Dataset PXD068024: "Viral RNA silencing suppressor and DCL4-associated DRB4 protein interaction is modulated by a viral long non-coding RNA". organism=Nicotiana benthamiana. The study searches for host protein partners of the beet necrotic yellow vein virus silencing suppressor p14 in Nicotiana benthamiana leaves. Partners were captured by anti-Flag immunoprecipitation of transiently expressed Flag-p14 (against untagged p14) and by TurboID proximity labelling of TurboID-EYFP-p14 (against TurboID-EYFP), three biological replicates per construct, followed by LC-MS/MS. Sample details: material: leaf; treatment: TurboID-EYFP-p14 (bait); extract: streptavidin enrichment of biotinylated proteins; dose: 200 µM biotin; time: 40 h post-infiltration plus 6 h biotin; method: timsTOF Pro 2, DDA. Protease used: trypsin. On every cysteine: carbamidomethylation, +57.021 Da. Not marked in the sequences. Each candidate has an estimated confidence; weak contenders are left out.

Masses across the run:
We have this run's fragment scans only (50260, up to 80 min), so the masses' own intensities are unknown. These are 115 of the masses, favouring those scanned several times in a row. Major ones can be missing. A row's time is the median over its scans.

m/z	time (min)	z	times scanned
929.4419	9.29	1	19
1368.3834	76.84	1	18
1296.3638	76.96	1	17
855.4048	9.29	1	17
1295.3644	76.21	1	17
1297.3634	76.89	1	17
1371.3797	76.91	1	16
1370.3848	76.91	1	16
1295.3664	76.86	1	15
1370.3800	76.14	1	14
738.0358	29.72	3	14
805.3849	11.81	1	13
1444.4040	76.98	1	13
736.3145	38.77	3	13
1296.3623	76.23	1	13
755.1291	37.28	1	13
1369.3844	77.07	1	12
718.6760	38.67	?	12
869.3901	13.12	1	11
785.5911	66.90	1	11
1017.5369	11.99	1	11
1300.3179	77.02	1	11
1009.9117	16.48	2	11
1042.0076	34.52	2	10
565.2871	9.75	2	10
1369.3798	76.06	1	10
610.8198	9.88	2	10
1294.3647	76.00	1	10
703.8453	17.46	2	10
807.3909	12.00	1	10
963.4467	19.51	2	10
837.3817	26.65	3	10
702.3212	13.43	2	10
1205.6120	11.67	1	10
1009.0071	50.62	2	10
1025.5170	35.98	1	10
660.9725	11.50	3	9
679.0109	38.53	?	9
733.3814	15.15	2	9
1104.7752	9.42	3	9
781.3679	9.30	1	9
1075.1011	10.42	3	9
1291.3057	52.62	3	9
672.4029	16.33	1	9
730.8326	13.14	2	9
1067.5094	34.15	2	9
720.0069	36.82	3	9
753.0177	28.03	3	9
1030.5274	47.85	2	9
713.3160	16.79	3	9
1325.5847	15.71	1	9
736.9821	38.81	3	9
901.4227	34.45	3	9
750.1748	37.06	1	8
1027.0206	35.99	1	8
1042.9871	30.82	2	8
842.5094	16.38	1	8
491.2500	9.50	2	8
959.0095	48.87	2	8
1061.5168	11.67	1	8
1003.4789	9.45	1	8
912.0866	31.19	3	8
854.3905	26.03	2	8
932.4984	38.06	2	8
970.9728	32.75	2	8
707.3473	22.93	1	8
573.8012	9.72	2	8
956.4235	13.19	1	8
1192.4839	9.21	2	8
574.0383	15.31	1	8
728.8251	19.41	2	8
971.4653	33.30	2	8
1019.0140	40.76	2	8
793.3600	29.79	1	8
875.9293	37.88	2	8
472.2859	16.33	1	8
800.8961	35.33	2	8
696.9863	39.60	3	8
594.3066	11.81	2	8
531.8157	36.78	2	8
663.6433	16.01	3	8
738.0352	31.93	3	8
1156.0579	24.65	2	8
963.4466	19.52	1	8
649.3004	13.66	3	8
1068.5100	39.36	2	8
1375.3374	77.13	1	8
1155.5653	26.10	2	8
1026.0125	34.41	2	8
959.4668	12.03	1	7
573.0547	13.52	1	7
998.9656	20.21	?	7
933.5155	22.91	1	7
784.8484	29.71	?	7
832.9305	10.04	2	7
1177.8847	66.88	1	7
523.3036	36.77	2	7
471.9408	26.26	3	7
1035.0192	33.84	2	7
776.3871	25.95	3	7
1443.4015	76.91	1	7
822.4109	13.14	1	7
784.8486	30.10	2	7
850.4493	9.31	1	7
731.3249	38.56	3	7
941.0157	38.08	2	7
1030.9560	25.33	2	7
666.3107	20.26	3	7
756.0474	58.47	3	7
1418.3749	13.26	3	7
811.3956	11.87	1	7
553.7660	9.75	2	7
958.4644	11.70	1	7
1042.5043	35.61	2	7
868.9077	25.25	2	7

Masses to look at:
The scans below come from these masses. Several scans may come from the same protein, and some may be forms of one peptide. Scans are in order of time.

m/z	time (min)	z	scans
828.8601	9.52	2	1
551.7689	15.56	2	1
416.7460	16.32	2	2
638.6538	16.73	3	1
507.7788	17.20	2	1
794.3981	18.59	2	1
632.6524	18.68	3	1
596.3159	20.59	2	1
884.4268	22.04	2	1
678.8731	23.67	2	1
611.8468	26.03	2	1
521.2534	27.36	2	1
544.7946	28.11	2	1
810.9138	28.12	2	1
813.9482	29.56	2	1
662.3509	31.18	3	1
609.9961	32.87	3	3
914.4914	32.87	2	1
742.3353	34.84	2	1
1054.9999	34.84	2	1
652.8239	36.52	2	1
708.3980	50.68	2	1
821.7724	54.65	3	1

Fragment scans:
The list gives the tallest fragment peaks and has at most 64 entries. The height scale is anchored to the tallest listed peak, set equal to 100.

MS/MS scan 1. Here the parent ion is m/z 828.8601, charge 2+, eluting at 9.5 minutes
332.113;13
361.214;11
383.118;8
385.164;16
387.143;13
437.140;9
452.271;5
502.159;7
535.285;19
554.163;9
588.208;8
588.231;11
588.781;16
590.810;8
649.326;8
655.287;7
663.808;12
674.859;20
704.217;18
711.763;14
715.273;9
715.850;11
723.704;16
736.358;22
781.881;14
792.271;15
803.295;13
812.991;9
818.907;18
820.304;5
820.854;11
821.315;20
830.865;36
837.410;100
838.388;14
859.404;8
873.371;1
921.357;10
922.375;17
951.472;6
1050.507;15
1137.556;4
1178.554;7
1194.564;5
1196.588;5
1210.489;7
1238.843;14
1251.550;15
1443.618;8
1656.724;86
Peaks accounted for: y3 at 361.21, y5 at 535.29, y6 at 649.33, y7 at 736.36, y8 at 837.41, y10 at 1050.51, y11 at 1137.56, y12 at 1194.56, b3 at 332.11, b8 at 820.30, b9 at 921.36, y12-H2O++ at 588.78, b5-H2O at 502.16, b7-NH3 at 704.22, b8-NH3 at 803.30
ID: ESDMGSNVTSNSSSVR
Confidence: secure

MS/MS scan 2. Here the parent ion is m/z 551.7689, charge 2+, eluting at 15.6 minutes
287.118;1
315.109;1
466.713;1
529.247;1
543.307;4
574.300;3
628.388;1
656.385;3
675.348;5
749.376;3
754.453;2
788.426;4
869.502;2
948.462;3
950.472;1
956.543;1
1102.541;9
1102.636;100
Peaks accounted for: y5 at 574.30, y6 at 675.35, y7 at 788.43, y8 at 948.46, b3 at 315.11, b5 at 529.25, a3 at 287.12, p at 1102.54
ID: GPCLTGPICK
Confidence: probable

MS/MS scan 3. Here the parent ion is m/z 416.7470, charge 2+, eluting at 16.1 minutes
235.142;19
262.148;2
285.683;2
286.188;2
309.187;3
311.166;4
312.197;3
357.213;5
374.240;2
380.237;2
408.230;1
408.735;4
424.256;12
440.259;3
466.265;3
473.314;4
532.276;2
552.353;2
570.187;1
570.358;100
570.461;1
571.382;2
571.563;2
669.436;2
Peaks accounted for: y3 at 374.24, y4 at 473.31, y5 at 570.36, y5++ at 285.68, y6 at 669.44, y3-NH3 at 357.21, a2 at 235.14, p-NH3++ at 408.23, int PVNL at 424.26
ID: YVPVNLK
Confidence: secure

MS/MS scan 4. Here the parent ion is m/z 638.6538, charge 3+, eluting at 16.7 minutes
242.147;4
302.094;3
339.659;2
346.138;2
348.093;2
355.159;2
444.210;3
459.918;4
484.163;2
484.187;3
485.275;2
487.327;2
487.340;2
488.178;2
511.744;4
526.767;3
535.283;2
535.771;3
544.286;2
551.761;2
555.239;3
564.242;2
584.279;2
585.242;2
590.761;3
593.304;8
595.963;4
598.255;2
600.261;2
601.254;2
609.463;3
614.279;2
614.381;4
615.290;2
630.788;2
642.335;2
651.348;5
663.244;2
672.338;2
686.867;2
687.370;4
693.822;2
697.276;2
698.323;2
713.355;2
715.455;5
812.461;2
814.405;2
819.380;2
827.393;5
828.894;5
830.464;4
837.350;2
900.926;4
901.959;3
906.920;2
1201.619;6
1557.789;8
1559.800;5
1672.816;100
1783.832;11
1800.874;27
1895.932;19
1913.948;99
Peaks accounted for: y4 at 487.34, y6 at 715.46, y7 at 830.46, y9++ at 544.29, y10 at 1201.62, y14 at 1557.79, y15 at 1672.82, y16 at 1800.87, y16++ at 900.93, b2 at 242.15, b6 at 614.28, b7 at 713.36, b8 at 827.39, y7-H2O at 812.46, y9-H2O++ at 535.28, y9-NH3++ at 535.77, y11-NH3++ at 642.34, y16-NH3 at 1783.83, p at 1913.95
ID: IQN[+0.9840]GEAVNQEDIDALKR
Confidence: probable

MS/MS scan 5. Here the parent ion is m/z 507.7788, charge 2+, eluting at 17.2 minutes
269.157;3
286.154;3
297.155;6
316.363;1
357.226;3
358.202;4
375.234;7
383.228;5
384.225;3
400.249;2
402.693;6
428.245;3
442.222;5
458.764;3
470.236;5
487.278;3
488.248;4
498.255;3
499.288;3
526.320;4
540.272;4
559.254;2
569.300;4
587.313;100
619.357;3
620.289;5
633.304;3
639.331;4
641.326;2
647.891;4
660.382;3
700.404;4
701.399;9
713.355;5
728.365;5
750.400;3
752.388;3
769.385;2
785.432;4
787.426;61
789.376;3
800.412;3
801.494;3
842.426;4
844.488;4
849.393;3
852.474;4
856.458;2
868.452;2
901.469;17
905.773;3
Peaks accounted for: y3 at 375.23, y5 at 587.31, y6 at 700.40, y7 at 787.43, y8 at 901.47, b4 at 428.25, y3-H2O at 357.23, y3-NH3 at 358.20, y5-H2O at 569.30, b3-H2O at 297.16
ID: INSLPDSIR
Confidence: secure

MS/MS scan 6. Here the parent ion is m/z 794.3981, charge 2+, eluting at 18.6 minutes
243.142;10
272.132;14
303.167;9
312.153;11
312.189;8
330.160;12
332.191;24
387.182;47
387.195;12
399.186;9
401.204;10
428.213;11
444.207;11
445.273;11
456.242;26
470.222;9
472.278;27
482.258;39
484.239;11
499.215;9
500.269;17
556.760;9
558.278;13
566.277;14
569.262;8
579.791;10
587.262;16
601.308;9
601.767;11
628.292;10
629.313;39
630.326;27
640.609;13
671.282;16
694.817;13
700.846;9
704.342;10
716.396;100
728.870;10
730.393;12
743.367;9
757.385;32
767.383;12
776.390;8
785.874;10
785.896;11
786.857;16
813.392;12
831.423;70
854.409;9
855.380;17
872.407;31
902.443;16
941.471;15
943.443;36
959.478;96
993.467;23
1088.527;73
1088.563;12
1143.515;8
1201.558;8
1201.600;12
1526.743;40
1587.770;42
Peaks accounted for: y3 at 332.19, y4 at 445.27, y7 at 716.40, y8 at 831.42, y9 at 902.44, y10 at 959.48, y11 at 1088.53, y12 at 1201.60, y12++ at 601.31, b4 at 387.18, b5 at 500.27, b6 at 629.31, b8 at 757.39, b9 at 872.41, b12 at 1143.52, y10-H2O at 941.47, b5-H2O at 482.26, a5 at 472.28, p-NH3++ at 785.87, int TLEG at 401.20, int PSSLA at 456.24
ID: AVDTLEGADPSSLANK
Confidence: secure

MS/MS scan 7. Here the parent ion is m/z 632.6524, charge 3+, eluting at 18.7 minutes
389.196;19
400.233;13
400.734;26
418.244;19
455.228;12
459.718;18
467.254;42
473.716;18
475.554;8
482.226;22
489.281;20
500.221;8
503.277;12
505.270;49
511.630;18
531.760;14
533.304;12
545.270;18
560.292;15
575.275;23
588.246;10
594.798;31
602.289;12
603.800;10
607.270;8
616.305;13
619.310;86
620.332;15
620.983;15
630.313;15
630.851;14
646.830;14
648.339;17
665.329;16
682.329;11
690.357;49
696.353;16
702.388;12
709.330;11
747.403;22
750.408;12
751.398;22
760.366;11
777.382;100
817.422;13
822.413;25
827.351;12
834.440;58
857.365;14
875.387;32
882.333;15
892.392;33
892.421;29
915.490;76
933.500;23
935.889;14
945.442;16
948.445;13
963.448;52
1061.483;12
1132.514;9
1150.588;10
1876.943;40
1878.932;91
Peaks accounted for: y4 at 418.24, y5 at 505.27, y6 at 619.31, y7 at 690.36, y8 at 777.38, y8++ at 389.20, y9 at 892.42, y10 at 963.45, y10++ at 482.23, y11++ at 531.76, y12++ at 575.28, y14++ at 682.33, b5 at 533.30, b6 at 648.34, b7 at 747.40, b8 at 834.44, b9 at 933.50, b9++ at 467.25, b11++ at 560.29, b12++ at 603.80, b14++ at 696.35, y4-H2O at 400.23, y6-NH3 at 602.29, y8-NH3 at 760.37, y9-NH3 at 875.39, y10-H2O at 945.44, y10-NH3++ at 473.72, y12-NH3 at 1132.51, y13-NH3++ at 616.31, b6-H2O at 630.31, b8-NH3 at 817.42, b9-H2O at 915.49, b12-H2O++ at 594.80
ID: KVASFDVSVADSANSGSVR
Confidence: secure

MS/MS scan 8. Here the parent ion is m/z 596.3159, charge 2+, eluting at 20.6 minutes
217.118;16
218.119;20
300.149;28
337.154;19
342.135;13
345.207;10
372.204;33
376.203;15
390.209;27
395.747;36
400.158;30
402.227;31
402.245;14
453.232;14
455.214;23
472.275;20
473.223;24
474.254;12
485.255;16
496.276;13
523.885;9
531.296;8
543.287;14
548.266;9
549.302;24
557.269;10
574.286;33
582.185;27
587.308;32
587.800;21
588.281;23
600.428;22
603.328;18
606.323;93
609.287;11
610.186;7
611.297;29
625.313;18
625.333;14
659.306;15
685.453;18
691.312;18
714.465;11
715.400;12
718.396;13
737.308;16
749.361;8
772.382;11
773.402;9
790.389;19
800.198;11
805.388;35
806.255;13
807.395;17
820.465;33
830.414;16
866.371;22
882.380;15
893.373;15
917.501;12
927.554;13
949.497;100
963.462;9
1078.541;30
Peaks accounted for: y2 at 217.12, y5 at 549.30, y6 at 606.32, y9 at 949.50, y10 at 1078.54, b4 at 473.22, b7 at 790.39, y5-H2O at 531.30, b4-H2O at 455.21, b6-H2O at 625.31, b7-H2O at 772.38, p-H2O++ at 587.31, p-NH3++ at 587.80
ID: IEETIGFGKPT
Confidence: secure

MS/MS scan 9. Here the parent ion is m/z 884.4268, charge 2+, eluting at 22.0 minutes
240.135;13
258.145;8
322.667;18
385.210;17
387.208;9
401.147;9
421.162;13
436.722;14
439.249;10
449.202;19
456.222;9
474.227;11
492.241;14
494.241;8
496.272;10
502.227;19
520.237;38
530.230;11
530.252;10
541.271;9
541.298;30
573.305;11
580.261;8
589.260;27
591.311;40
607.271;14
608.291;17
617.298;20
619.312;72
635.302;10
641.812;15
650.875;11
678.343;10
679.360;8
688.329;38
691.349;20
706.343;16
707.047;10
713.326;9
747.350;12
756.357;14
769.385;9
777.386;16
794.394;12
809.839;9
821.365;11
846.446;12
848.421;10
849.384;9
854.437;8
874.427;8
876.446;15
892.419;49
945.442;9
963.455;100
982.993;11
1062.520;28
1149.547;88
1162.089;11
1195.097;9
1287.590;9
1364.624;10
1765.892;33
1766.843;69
Compared with scan 7, this peptide measures about 128.10 Da lighter. Shared peaks include that scan's y8, y9 and y10. Moved by the same mass: that scan's b6 to 520.24 (b5 here), b7 to 619.31 (b6 here), b8 to 706.34 (b7 here).
Peaks accounted for: y8 at 777.39, y9 at 892.42, y10 at 963.46, y11 at 1062.52, b3 at 258.15, b5 at 520.24, b6 at 619.31, b7 at 706.34, b9 at 876.45, b12 at 1149.55, y10-H2O at 945.44, y15-NH3++ at 747.35, b3-H2O at 240.14, b4-H2O at 387.21, b5-H2O at 502.23, b7-H2O at 688.33, a6 at 591.31, a7 at 678.34, int SFDV at 449.20
ID: VASFDVSVADSANSGSVR
Confidence: probable

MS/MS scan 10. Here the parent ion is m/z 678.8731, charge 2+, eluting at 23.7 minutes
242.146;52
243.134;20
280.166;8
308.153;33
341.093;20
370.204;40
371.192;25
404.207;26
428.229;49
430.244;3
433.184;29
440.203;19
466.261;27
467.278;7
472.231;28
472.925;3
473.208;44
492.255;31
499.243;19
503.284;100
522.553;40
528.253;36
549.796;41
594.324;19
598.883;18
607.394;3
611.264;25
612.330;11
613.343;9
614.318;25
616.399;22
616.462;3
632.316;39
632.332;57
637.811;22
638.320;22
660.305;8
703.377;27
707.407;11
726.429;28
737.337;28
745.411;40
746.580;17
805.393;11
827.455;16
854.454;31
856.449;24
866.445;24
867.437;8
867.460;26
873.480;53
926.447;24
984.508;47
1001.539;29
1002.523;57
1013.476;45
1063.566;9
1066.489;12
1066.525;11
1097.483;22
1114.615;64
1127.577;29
Peaks accounted for: y3 at 404.21, y4 at 503.28, y5 at 632.33, y6 at 745.41, y7 at 873.48, y8 at 1001.54, y9 at 1114.62, b2 at 243.13, b5 at 612.33, b7 at 854.45, y5-H2O at 614.32, y5-NH3++ at 308.15, y7-NH3 at 856.45, y7-H2O++ at 428.23, y8-NH3 at 984.51, y8-H2O++ at 492.26, b4-H2O at 466.26, b5-H2O at 594.32, b6-H2O at 707.41, int QLE at 371.19
ID: ELIQQLEVEQK
Confidence: secure

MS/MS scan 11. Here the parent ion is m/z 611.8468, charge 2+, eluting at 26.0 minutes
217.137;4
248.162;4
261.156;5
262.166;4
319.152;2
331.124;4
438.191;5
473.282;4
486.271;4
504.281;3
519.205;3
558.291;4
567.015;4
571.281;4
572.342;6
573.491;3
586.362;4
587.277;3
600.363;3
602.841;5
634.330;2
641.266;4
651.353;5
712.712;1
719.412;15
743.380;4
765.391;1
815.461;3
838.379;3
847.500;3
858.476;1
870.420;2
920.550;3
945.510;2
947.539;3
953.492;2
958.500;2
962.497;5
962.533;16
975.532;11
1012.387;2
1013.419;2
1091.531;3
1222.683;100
Peaks accounted for: y2 at 248.16, y5 at 572.34, y6 at 719.41, y7 at 847.50, y8 at 962.53, b2 at 261.16, b4 at 504.28, b5 at 651.35, b8 at 975.53, y8-NH3 at 945.51, b4-H2O at 486.27, b5-NH3 at 634.33, b8-NH3 at 958.50, a8 at 947.54, p-H2O++ at 602.84, p at 1222.68
ID: FLDKFPNITK
Confidence: secure

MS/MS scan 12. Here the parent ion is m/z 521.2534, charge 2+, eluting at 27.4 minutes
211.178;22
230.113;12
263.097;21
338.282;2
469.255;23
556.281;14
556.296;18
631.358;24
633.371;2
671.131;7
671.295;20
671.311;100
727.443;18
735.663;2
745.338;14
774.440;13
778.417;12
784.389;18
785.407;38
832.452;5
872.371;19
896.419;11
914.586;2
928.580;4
Peaks accounted for: y3 at 469.26, y4 at 556.28, y5 at 671.31, y6 at 784.39, a2 at 230.11
ID: EQIDSFFR
Confidence: favoured

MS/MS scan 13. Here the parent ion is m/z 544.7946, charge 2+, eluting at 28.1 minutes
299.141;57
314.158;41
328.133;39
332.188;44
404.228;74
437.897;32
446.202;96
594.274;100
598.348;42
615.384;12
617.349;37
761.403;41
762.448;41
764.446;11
Peaks accounted for: y3 at 332.19, y6 at 615.38, y7 at 762.45, y6-NH3 at 598.35, a2 at 299.14, a3 at 446.20
ID: YYFLVANAK
Confidence: favoured

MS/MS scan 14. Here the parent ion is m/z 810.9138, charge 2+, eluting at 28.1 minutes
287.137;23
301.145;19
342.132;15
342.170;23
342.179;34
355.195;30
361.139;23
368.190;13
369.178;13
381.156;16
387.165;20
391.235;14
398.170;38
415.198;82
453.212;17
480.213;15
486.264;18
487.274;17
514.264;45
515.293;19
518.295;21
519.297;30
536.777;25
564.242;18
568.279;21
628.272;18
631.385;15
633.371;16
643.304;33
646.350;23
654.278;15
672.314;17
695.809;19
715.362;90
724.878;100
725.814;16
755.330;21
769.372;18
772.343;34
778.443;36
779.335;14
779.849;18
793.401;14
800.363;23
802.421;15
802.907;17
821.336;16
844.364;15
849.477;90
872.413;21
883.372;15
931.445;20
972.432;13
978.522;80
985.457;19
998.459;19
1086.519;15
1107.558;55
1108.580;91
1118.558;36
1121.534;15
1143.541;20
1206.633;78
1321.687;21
Peaks accounted for: y5 at 518.30, y6 at 631.39, y7 at 778.44, y8 at 849.48, y9 at 978.52, y10 at 1107.56, y11 at 1206.63, y13++ at 724.88, b3 at 301.15, b4 at 415.20, b5 at 514.26, b6 at 643.30, b7 at 772.34, b4-NH3 at 398.17, b7-NH3 at 755.33, b9-H2O at 972.43, b10-NH3 at 1086.52, a5 at 486.26, int QNV at 342.18
ID: TAQNVEEAFIQTAAK
Confidence: secure

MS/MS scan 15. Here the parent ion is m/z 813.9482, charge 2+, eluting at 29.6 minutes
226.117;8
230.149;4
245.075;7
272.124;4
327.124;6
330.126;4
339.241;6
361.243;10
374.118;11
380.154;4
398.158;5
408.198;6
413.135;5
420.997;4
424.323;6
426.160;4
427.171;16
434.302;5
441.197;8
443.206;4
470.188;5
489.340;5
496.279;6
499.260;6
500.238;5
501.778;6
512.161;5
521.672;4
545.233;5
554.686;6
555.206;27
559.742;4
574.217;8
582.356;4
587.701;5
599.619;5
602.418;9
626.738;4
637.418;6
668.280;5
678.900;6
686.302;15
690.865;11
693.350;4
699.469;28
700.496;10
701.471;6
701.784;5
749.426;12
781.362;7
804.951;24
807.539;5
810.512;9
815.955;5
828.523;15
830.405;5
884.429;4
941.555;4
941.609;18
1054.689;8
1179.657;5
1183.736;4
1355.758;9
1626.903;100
Peaks accounted for: y3 at 361.24, y4 at 489.34, y5 at 602.42, y6 at 699.47, y7 at 828.52, y8 at 941.61, y9 at 1054.69, y10 at 1183.74, y12 at 1355.76, y14++ at 749.43, b3 at 272.12, b7 at 686.30, y2-H2O at 230.15, y7-H2O at 810.51, b5-H2O at 426.16, b6-H2O at 555.21, b7-H2O at 668.28, b8-H2O at 781.36, p-H2O++ at 804.95, p at 1626.90, int PIK at 339.24
ID: EAAGDELLEPIKITK
Confidence: secure

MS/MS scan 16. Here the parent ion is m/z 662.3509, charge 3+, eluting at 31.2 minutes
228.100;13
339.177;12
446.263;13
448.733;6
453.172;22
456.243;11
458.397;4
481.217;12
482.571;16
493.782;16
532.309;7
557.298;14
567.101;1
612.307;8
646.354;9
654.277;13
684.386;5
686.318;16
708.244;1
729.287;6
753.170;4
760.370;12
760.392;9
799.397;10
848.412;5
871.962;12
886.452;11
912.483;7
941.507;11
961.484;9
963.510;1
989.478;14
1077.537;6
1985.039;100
Peaks accounted for: y6 at 760.37, y15++ at 871.96, b6 at 686.32, b7 at 799.40, b8 at 912.48
ID: NKDVDNILILSGDHLYR
Confidence: probable

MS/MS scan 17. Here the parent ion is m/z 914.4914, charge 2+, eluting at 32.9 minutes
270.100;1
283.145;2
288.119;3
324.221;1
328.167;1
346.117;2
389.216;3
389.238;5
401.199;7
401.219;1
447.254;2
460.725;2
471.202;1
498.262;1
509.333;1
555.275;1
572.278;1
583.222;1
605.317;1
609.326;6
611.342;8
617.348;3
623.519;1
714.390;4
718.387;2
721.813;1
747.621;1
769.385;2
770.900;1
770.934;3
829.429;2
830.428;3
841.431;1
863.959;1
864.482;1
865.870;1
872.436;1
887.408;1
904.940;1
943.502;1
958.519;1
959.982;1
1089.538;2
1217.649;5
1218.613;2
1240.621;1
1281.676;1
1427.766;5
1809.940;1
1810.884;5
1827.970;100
Peaks accounted for: y3 at 389.24, y5 at 617.35, y7 at 829.43, y10 at 1217.65, y10++ at 609.33, y12 at 1427.77, y12++ at 714.39, y13++ at 770.93, y15++ at 863.96, b3 at 288.12, b4 at 401.20, b5 at 498.26, b6 at 611.34, b15++ at 841.43, p at 1827.97, int PYK at 389.22
ID: TGEIPIPYKPDIDLEK
Confidence: secure

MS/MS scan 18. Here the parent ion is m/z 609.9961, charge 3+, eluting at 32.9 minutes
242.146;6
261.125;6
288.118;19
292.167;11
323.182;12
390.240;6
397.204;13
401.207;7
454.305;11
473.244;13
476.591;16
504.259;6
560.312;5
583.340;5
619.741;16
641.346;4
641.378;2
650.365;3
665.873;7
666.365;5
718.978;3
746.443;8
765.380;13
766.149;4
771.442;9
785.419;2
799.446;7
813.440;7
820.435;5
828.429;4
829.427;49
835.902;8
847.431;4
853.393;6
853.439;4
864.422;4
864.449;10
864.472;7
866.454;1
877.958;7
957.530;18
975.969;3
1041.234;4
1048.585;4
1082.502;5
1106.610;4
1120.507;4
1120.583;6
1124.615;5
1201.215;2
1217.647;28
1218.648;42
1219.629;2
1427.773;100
The same neutral mass as scan 17, at another charge and at about the same time. Shared peaks include that scan's b3, b4, y7, y10 and y12.
Peaks accounted for: y4 at 504.26, y7 at 829.43, y8 at 957.53, y9 at 1120.58, y10 at 1217.65, y11++ at 665.87, y12 at 1427.77, b3 at 288.12, b4 at 401.21, b8-H2O at 853.44, int PY at 261.13, int YK at 292.17, int GEIP at 397.20
ID: TGEIPIPYKPDIDLEK
Confidence: secure

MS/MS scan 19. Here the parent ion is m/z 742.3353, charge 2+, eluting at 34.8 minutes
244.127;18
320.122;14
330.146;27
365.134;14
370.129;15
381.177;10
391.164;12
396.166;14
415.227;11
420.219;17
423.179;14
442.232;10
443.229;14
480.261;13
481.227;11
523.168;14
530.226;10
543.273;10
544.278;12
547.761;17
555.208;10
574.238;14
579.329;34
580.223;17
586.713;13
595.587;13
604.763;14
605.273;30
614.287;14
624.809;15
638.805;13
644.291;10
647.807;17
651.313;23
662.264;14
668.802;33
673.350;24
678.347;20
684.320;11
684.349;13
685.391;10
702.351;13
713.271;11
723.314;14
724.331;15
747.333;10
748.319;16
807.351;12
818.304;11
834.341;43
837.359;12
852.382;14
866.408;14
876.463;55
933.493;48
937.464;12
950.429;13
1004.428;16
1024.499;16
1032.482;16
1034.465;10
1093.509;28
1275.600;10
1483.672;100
Peaks accounted for: y3 at 480.26, y4 at 579.33, y7 at 876.46, y8 at 933.49, y9 at 1093.51, y10++ at 604.76, y12++ at 668.80, b4 at 391.16, b10 at 1004.43, p at 1483.67
ID: FGADCGPEAVWFK
Confidence: secure

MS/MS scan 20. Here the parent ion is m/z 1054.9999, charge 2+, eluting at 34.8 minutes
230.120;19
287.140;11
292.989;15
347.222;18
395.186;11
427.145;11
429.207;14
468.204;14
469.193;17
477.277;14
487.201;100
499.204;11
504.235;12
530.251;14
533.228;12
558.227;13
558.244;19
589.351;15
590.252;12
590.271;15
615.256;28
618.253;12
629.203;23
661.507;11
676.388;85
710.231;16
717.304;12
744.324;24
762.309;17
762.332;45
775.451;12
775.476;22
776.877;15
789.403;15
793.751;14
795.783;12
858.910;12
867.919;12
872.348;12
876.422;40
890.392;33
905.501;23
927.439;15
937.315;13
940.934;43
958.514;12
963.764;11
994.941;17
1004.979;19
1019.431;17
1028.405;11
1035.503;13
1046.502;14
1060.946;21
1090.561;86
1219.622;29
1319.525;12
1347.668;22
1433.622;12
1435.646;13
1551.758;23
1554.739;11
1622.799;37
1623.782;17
Peaks accounted for: y3 at 347.22, y5 at 589.35, y6 at 676.39, y7 at 775.45, y10 at 1090.56, y11 at 1219.62, y12 at 1347.67, y14 at 1551.76, y15 at 1622.80, y16++ at 876.42, y17++ at 940.93, b4 at 487.20, b5 at 558.24, b6 at 615.26, b7 at 762.33, b8 at 890.39, b9 at 1019.43, b13 at 1433.62, y16-NH3++ at 867.92, b4-H2O at 469.19, b7-H2O at 744.32, p-NH3++ at 1046.50
ID: DIEEAGFQEGEEVSLESLK
Confidence: secure

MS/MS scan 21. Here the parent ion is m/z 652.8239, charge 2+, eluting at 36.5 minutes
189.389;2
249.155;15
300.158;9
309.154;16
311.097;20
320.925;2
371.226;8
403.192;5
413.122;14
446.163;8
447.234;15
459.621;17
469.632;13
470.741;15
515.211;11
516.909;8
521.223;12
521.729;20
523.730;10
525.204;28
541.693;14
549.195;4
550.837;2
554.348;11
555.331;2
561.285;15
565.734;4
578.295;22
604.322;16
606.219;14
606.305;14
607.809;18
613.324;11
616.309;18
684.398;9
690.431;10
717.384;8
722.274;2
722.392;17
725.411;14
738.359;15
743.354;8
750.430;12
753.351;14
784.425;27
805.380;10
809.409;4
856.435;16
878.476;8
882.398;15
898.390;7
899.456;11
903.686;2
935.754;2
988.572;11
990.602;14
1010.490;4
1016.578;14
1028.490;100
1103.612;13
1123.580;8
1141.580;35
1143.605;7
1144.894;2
Peaks accounted for: y6 at 784.43, y7 at 899.46, y8 at 1028.49, y9 at 1141.58, b4 at 521.22, b7 at 898.39, y8-H2O at 1010.49, y9-H2O at 1123.58, a2 at 249.16
ID: YLEDTEFFLK
Confidence: secure

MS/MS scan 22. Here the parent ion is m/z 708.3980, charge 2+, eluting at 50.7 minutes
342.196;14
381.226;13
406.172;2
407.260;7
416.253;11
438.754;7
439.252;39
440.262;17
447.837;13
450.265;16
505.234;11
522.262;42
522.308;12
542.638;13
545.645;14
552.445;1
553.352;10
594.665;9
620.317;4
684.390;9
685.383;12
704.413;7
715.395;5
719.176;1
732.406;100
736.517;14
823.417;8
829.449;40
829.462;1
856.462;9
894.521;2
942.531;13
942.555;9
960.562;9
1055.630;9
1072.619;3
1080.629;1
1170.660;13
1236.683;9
Peaks accounted for: y6 at 684.39, y8 at 894.52, b5 at 522.26, b7 at 732.41, b8 at 829.46, b9 at 942.53, b10 at 1055.63, b11 at 1170.66, y10-H2O at 1072.62, b4-NH3 at 406.17, b5-NH3 at 505.23, a7 at 704.41, int PLID at 439.25
ID: NPNPVPIPLIDIN
Confidence: secure

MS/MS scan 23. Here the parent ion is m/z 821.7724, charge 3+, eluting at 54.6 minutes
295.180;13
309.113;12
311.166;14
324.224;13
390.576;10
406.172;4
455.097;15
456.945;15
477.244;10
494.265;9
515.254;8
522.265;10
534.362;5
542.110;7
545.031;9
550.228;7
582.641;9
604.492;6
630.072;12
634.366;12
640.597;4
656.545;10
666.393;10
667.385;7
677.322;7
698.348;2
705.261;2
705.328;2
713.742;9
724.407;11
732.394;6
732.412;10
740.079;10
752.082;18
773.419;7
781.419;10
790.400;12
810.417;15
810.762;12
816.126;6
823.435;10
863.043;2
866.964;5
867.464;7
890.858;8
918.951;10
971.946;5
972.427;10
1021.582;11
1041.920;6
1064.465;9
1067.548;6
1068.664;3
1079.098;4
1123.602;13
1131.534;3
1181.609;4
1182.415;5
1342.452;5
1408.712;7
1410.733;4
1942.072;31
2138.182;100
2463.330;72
Compared with scan 22, this peptide measures about 1047.51 Da heavier. Recurring here: that scan's b5 and b7. Moved by the same mass: scan 22's y8 to 1942.07 (y17 here).
Peaks accounted for: y6 at 677.32, y7 at 790.40, y12 at 1408.71, y17 at 1942.07, y19 at 2138.18, b5 at 522.27, b7 at 732.41, b4-NH3 at 406.17, p at 2463.33, int PIPLI at 534.36
ID: NPNPVPIPLIDINYLIDSDGRK
Confidence: probable

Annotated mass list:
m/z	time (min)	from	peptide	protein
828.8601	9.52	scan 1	ESDMGSNVTSNSSSVR	CPX
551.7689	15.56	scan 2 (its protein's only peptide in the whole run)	GPCLTGPICK	Lipoxygenase homology domain-containing protein 1-like (A0A1U7VQC1) (rests on one peptide)
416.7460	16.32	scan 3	YVPVNLK	50S ribosomal protein L15, chloroplastic (A0A1U7YWT3)
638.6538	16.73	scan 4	IQN[+0.9840]GEAVNQEDIDALKR	phenylalanine--tRNA ligase (A0A1U7Y8D9)
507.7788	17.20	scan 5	INSLPDSIR	Cellulose synthase-like protein D3 (A0A1U7XR60)
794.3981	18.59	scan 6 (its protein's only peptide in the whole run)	AVDTLEGADPSSLANK	Monothiol glutaredoxin-S17 (A0A1U7VZM4) (rests on one peptide)
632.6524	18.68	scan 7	KVASFDVSVADSANSGSVR	50S ribosomal protein L15, chloroplastic (A0A1U7YWT3)
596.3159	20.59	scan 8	IEETIGFGKPT	Uncharacterized protein LOC104228038 (A0A1U7WFI3)
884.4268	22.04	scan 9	VASFDVSVADSANSGSVR	50S ribosomal protein L15, chloroplastic (A0A1U7YWT3)
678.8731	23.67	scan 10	ELIQQLEVEQK	CSC1-like protein ERD4 (A0A1U7WNU7)
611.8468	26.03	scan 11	FLDKFPNITK	Uncharacterized protein LOC104218083 (A0A1U7VWJ6)
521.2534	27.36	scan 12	EQIDSFFR (uncertain)	CSC1-like protein ERD4 (A0A1U7WNU7), if the peptide is right
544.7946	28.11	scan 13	YYFLVANAK (uncertain)	Uncharacterized protein LOC104218083 (A0A1U7VWJ6), if the peptide is right
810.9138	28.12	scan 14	TAQNVEEAFIQTAAK	a variant or close relative of Ras-related protein RABB1c-like (A0A1U7W1L1)
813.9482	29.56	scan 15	EAAGDELLEPIKITK	Cellulose synthase-like protein D3 (A0A1U7XR60)
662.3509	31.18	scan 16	NKDVDNILILSGDHLYR	Glucose-1-phosphate adenylyltransferase (A0A1U7VDM6)
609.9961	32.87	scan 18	TGEIPIPYKPDIDLEK	Uncharacterized protein LOC104228038 (A0A1U7WFI3)
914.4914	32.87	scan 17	TGEIPIPYKPDIDLEK	Uncharacterized protein LOC104228038 (A0A1U7WFI3)
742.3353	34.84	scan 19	FGADCGPEAVWFK	Chlorophyll a-b binding protein, chloroplastic (A0A1U7WVM1)
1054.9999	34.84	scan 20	DIEEAGFQEGEEVSLESLK	50S ribosomal protein L15, chloroplastic (A0A1U7YWT3)
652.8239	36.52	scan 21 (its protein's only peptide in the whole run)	YLEDTEFFLK	DNA-damage-repair/toleration protein DRT102 (A0A1U7XLM9) (rests on one peptide)
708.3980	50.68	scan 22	NPNPVPIPLIDIN	Uncharacterized protein LOC104228038 (A0A1U7WFI3)
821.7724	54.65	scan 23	NPNPVPIPLIDINYLIDSDGRK	Uncharacterized protein LOC104228038 (A0A1U7WFI3)

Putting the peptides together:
- Scans 3, 7, 9 and 20: 4 peptides of 50S ribosomal protein L15, chloroplastic (LOC104248610, A0A1U7YWT3, Nicotiana sylvestris). These scans cover residues 54-72 and 150-175 of its 267 residues.
- Scans 5 and 15: 2 peptides of Cellulose synthase-like protein D3 (LOC104239165, A0A1U7XR60, Nicotiana sylvestris). These scans cover residues 482-490 and 510-524 of its 1139 residues.
- Scans 8, 17, 18, 22 and 23: 4 peptides of Uncharacterized protein LOC104228038 (LOC104228038, A0A1U7WFI3, Nicotiana sylvestris). These scans cover residues 47-57, 83-104 and 173-188 of its 319 residues.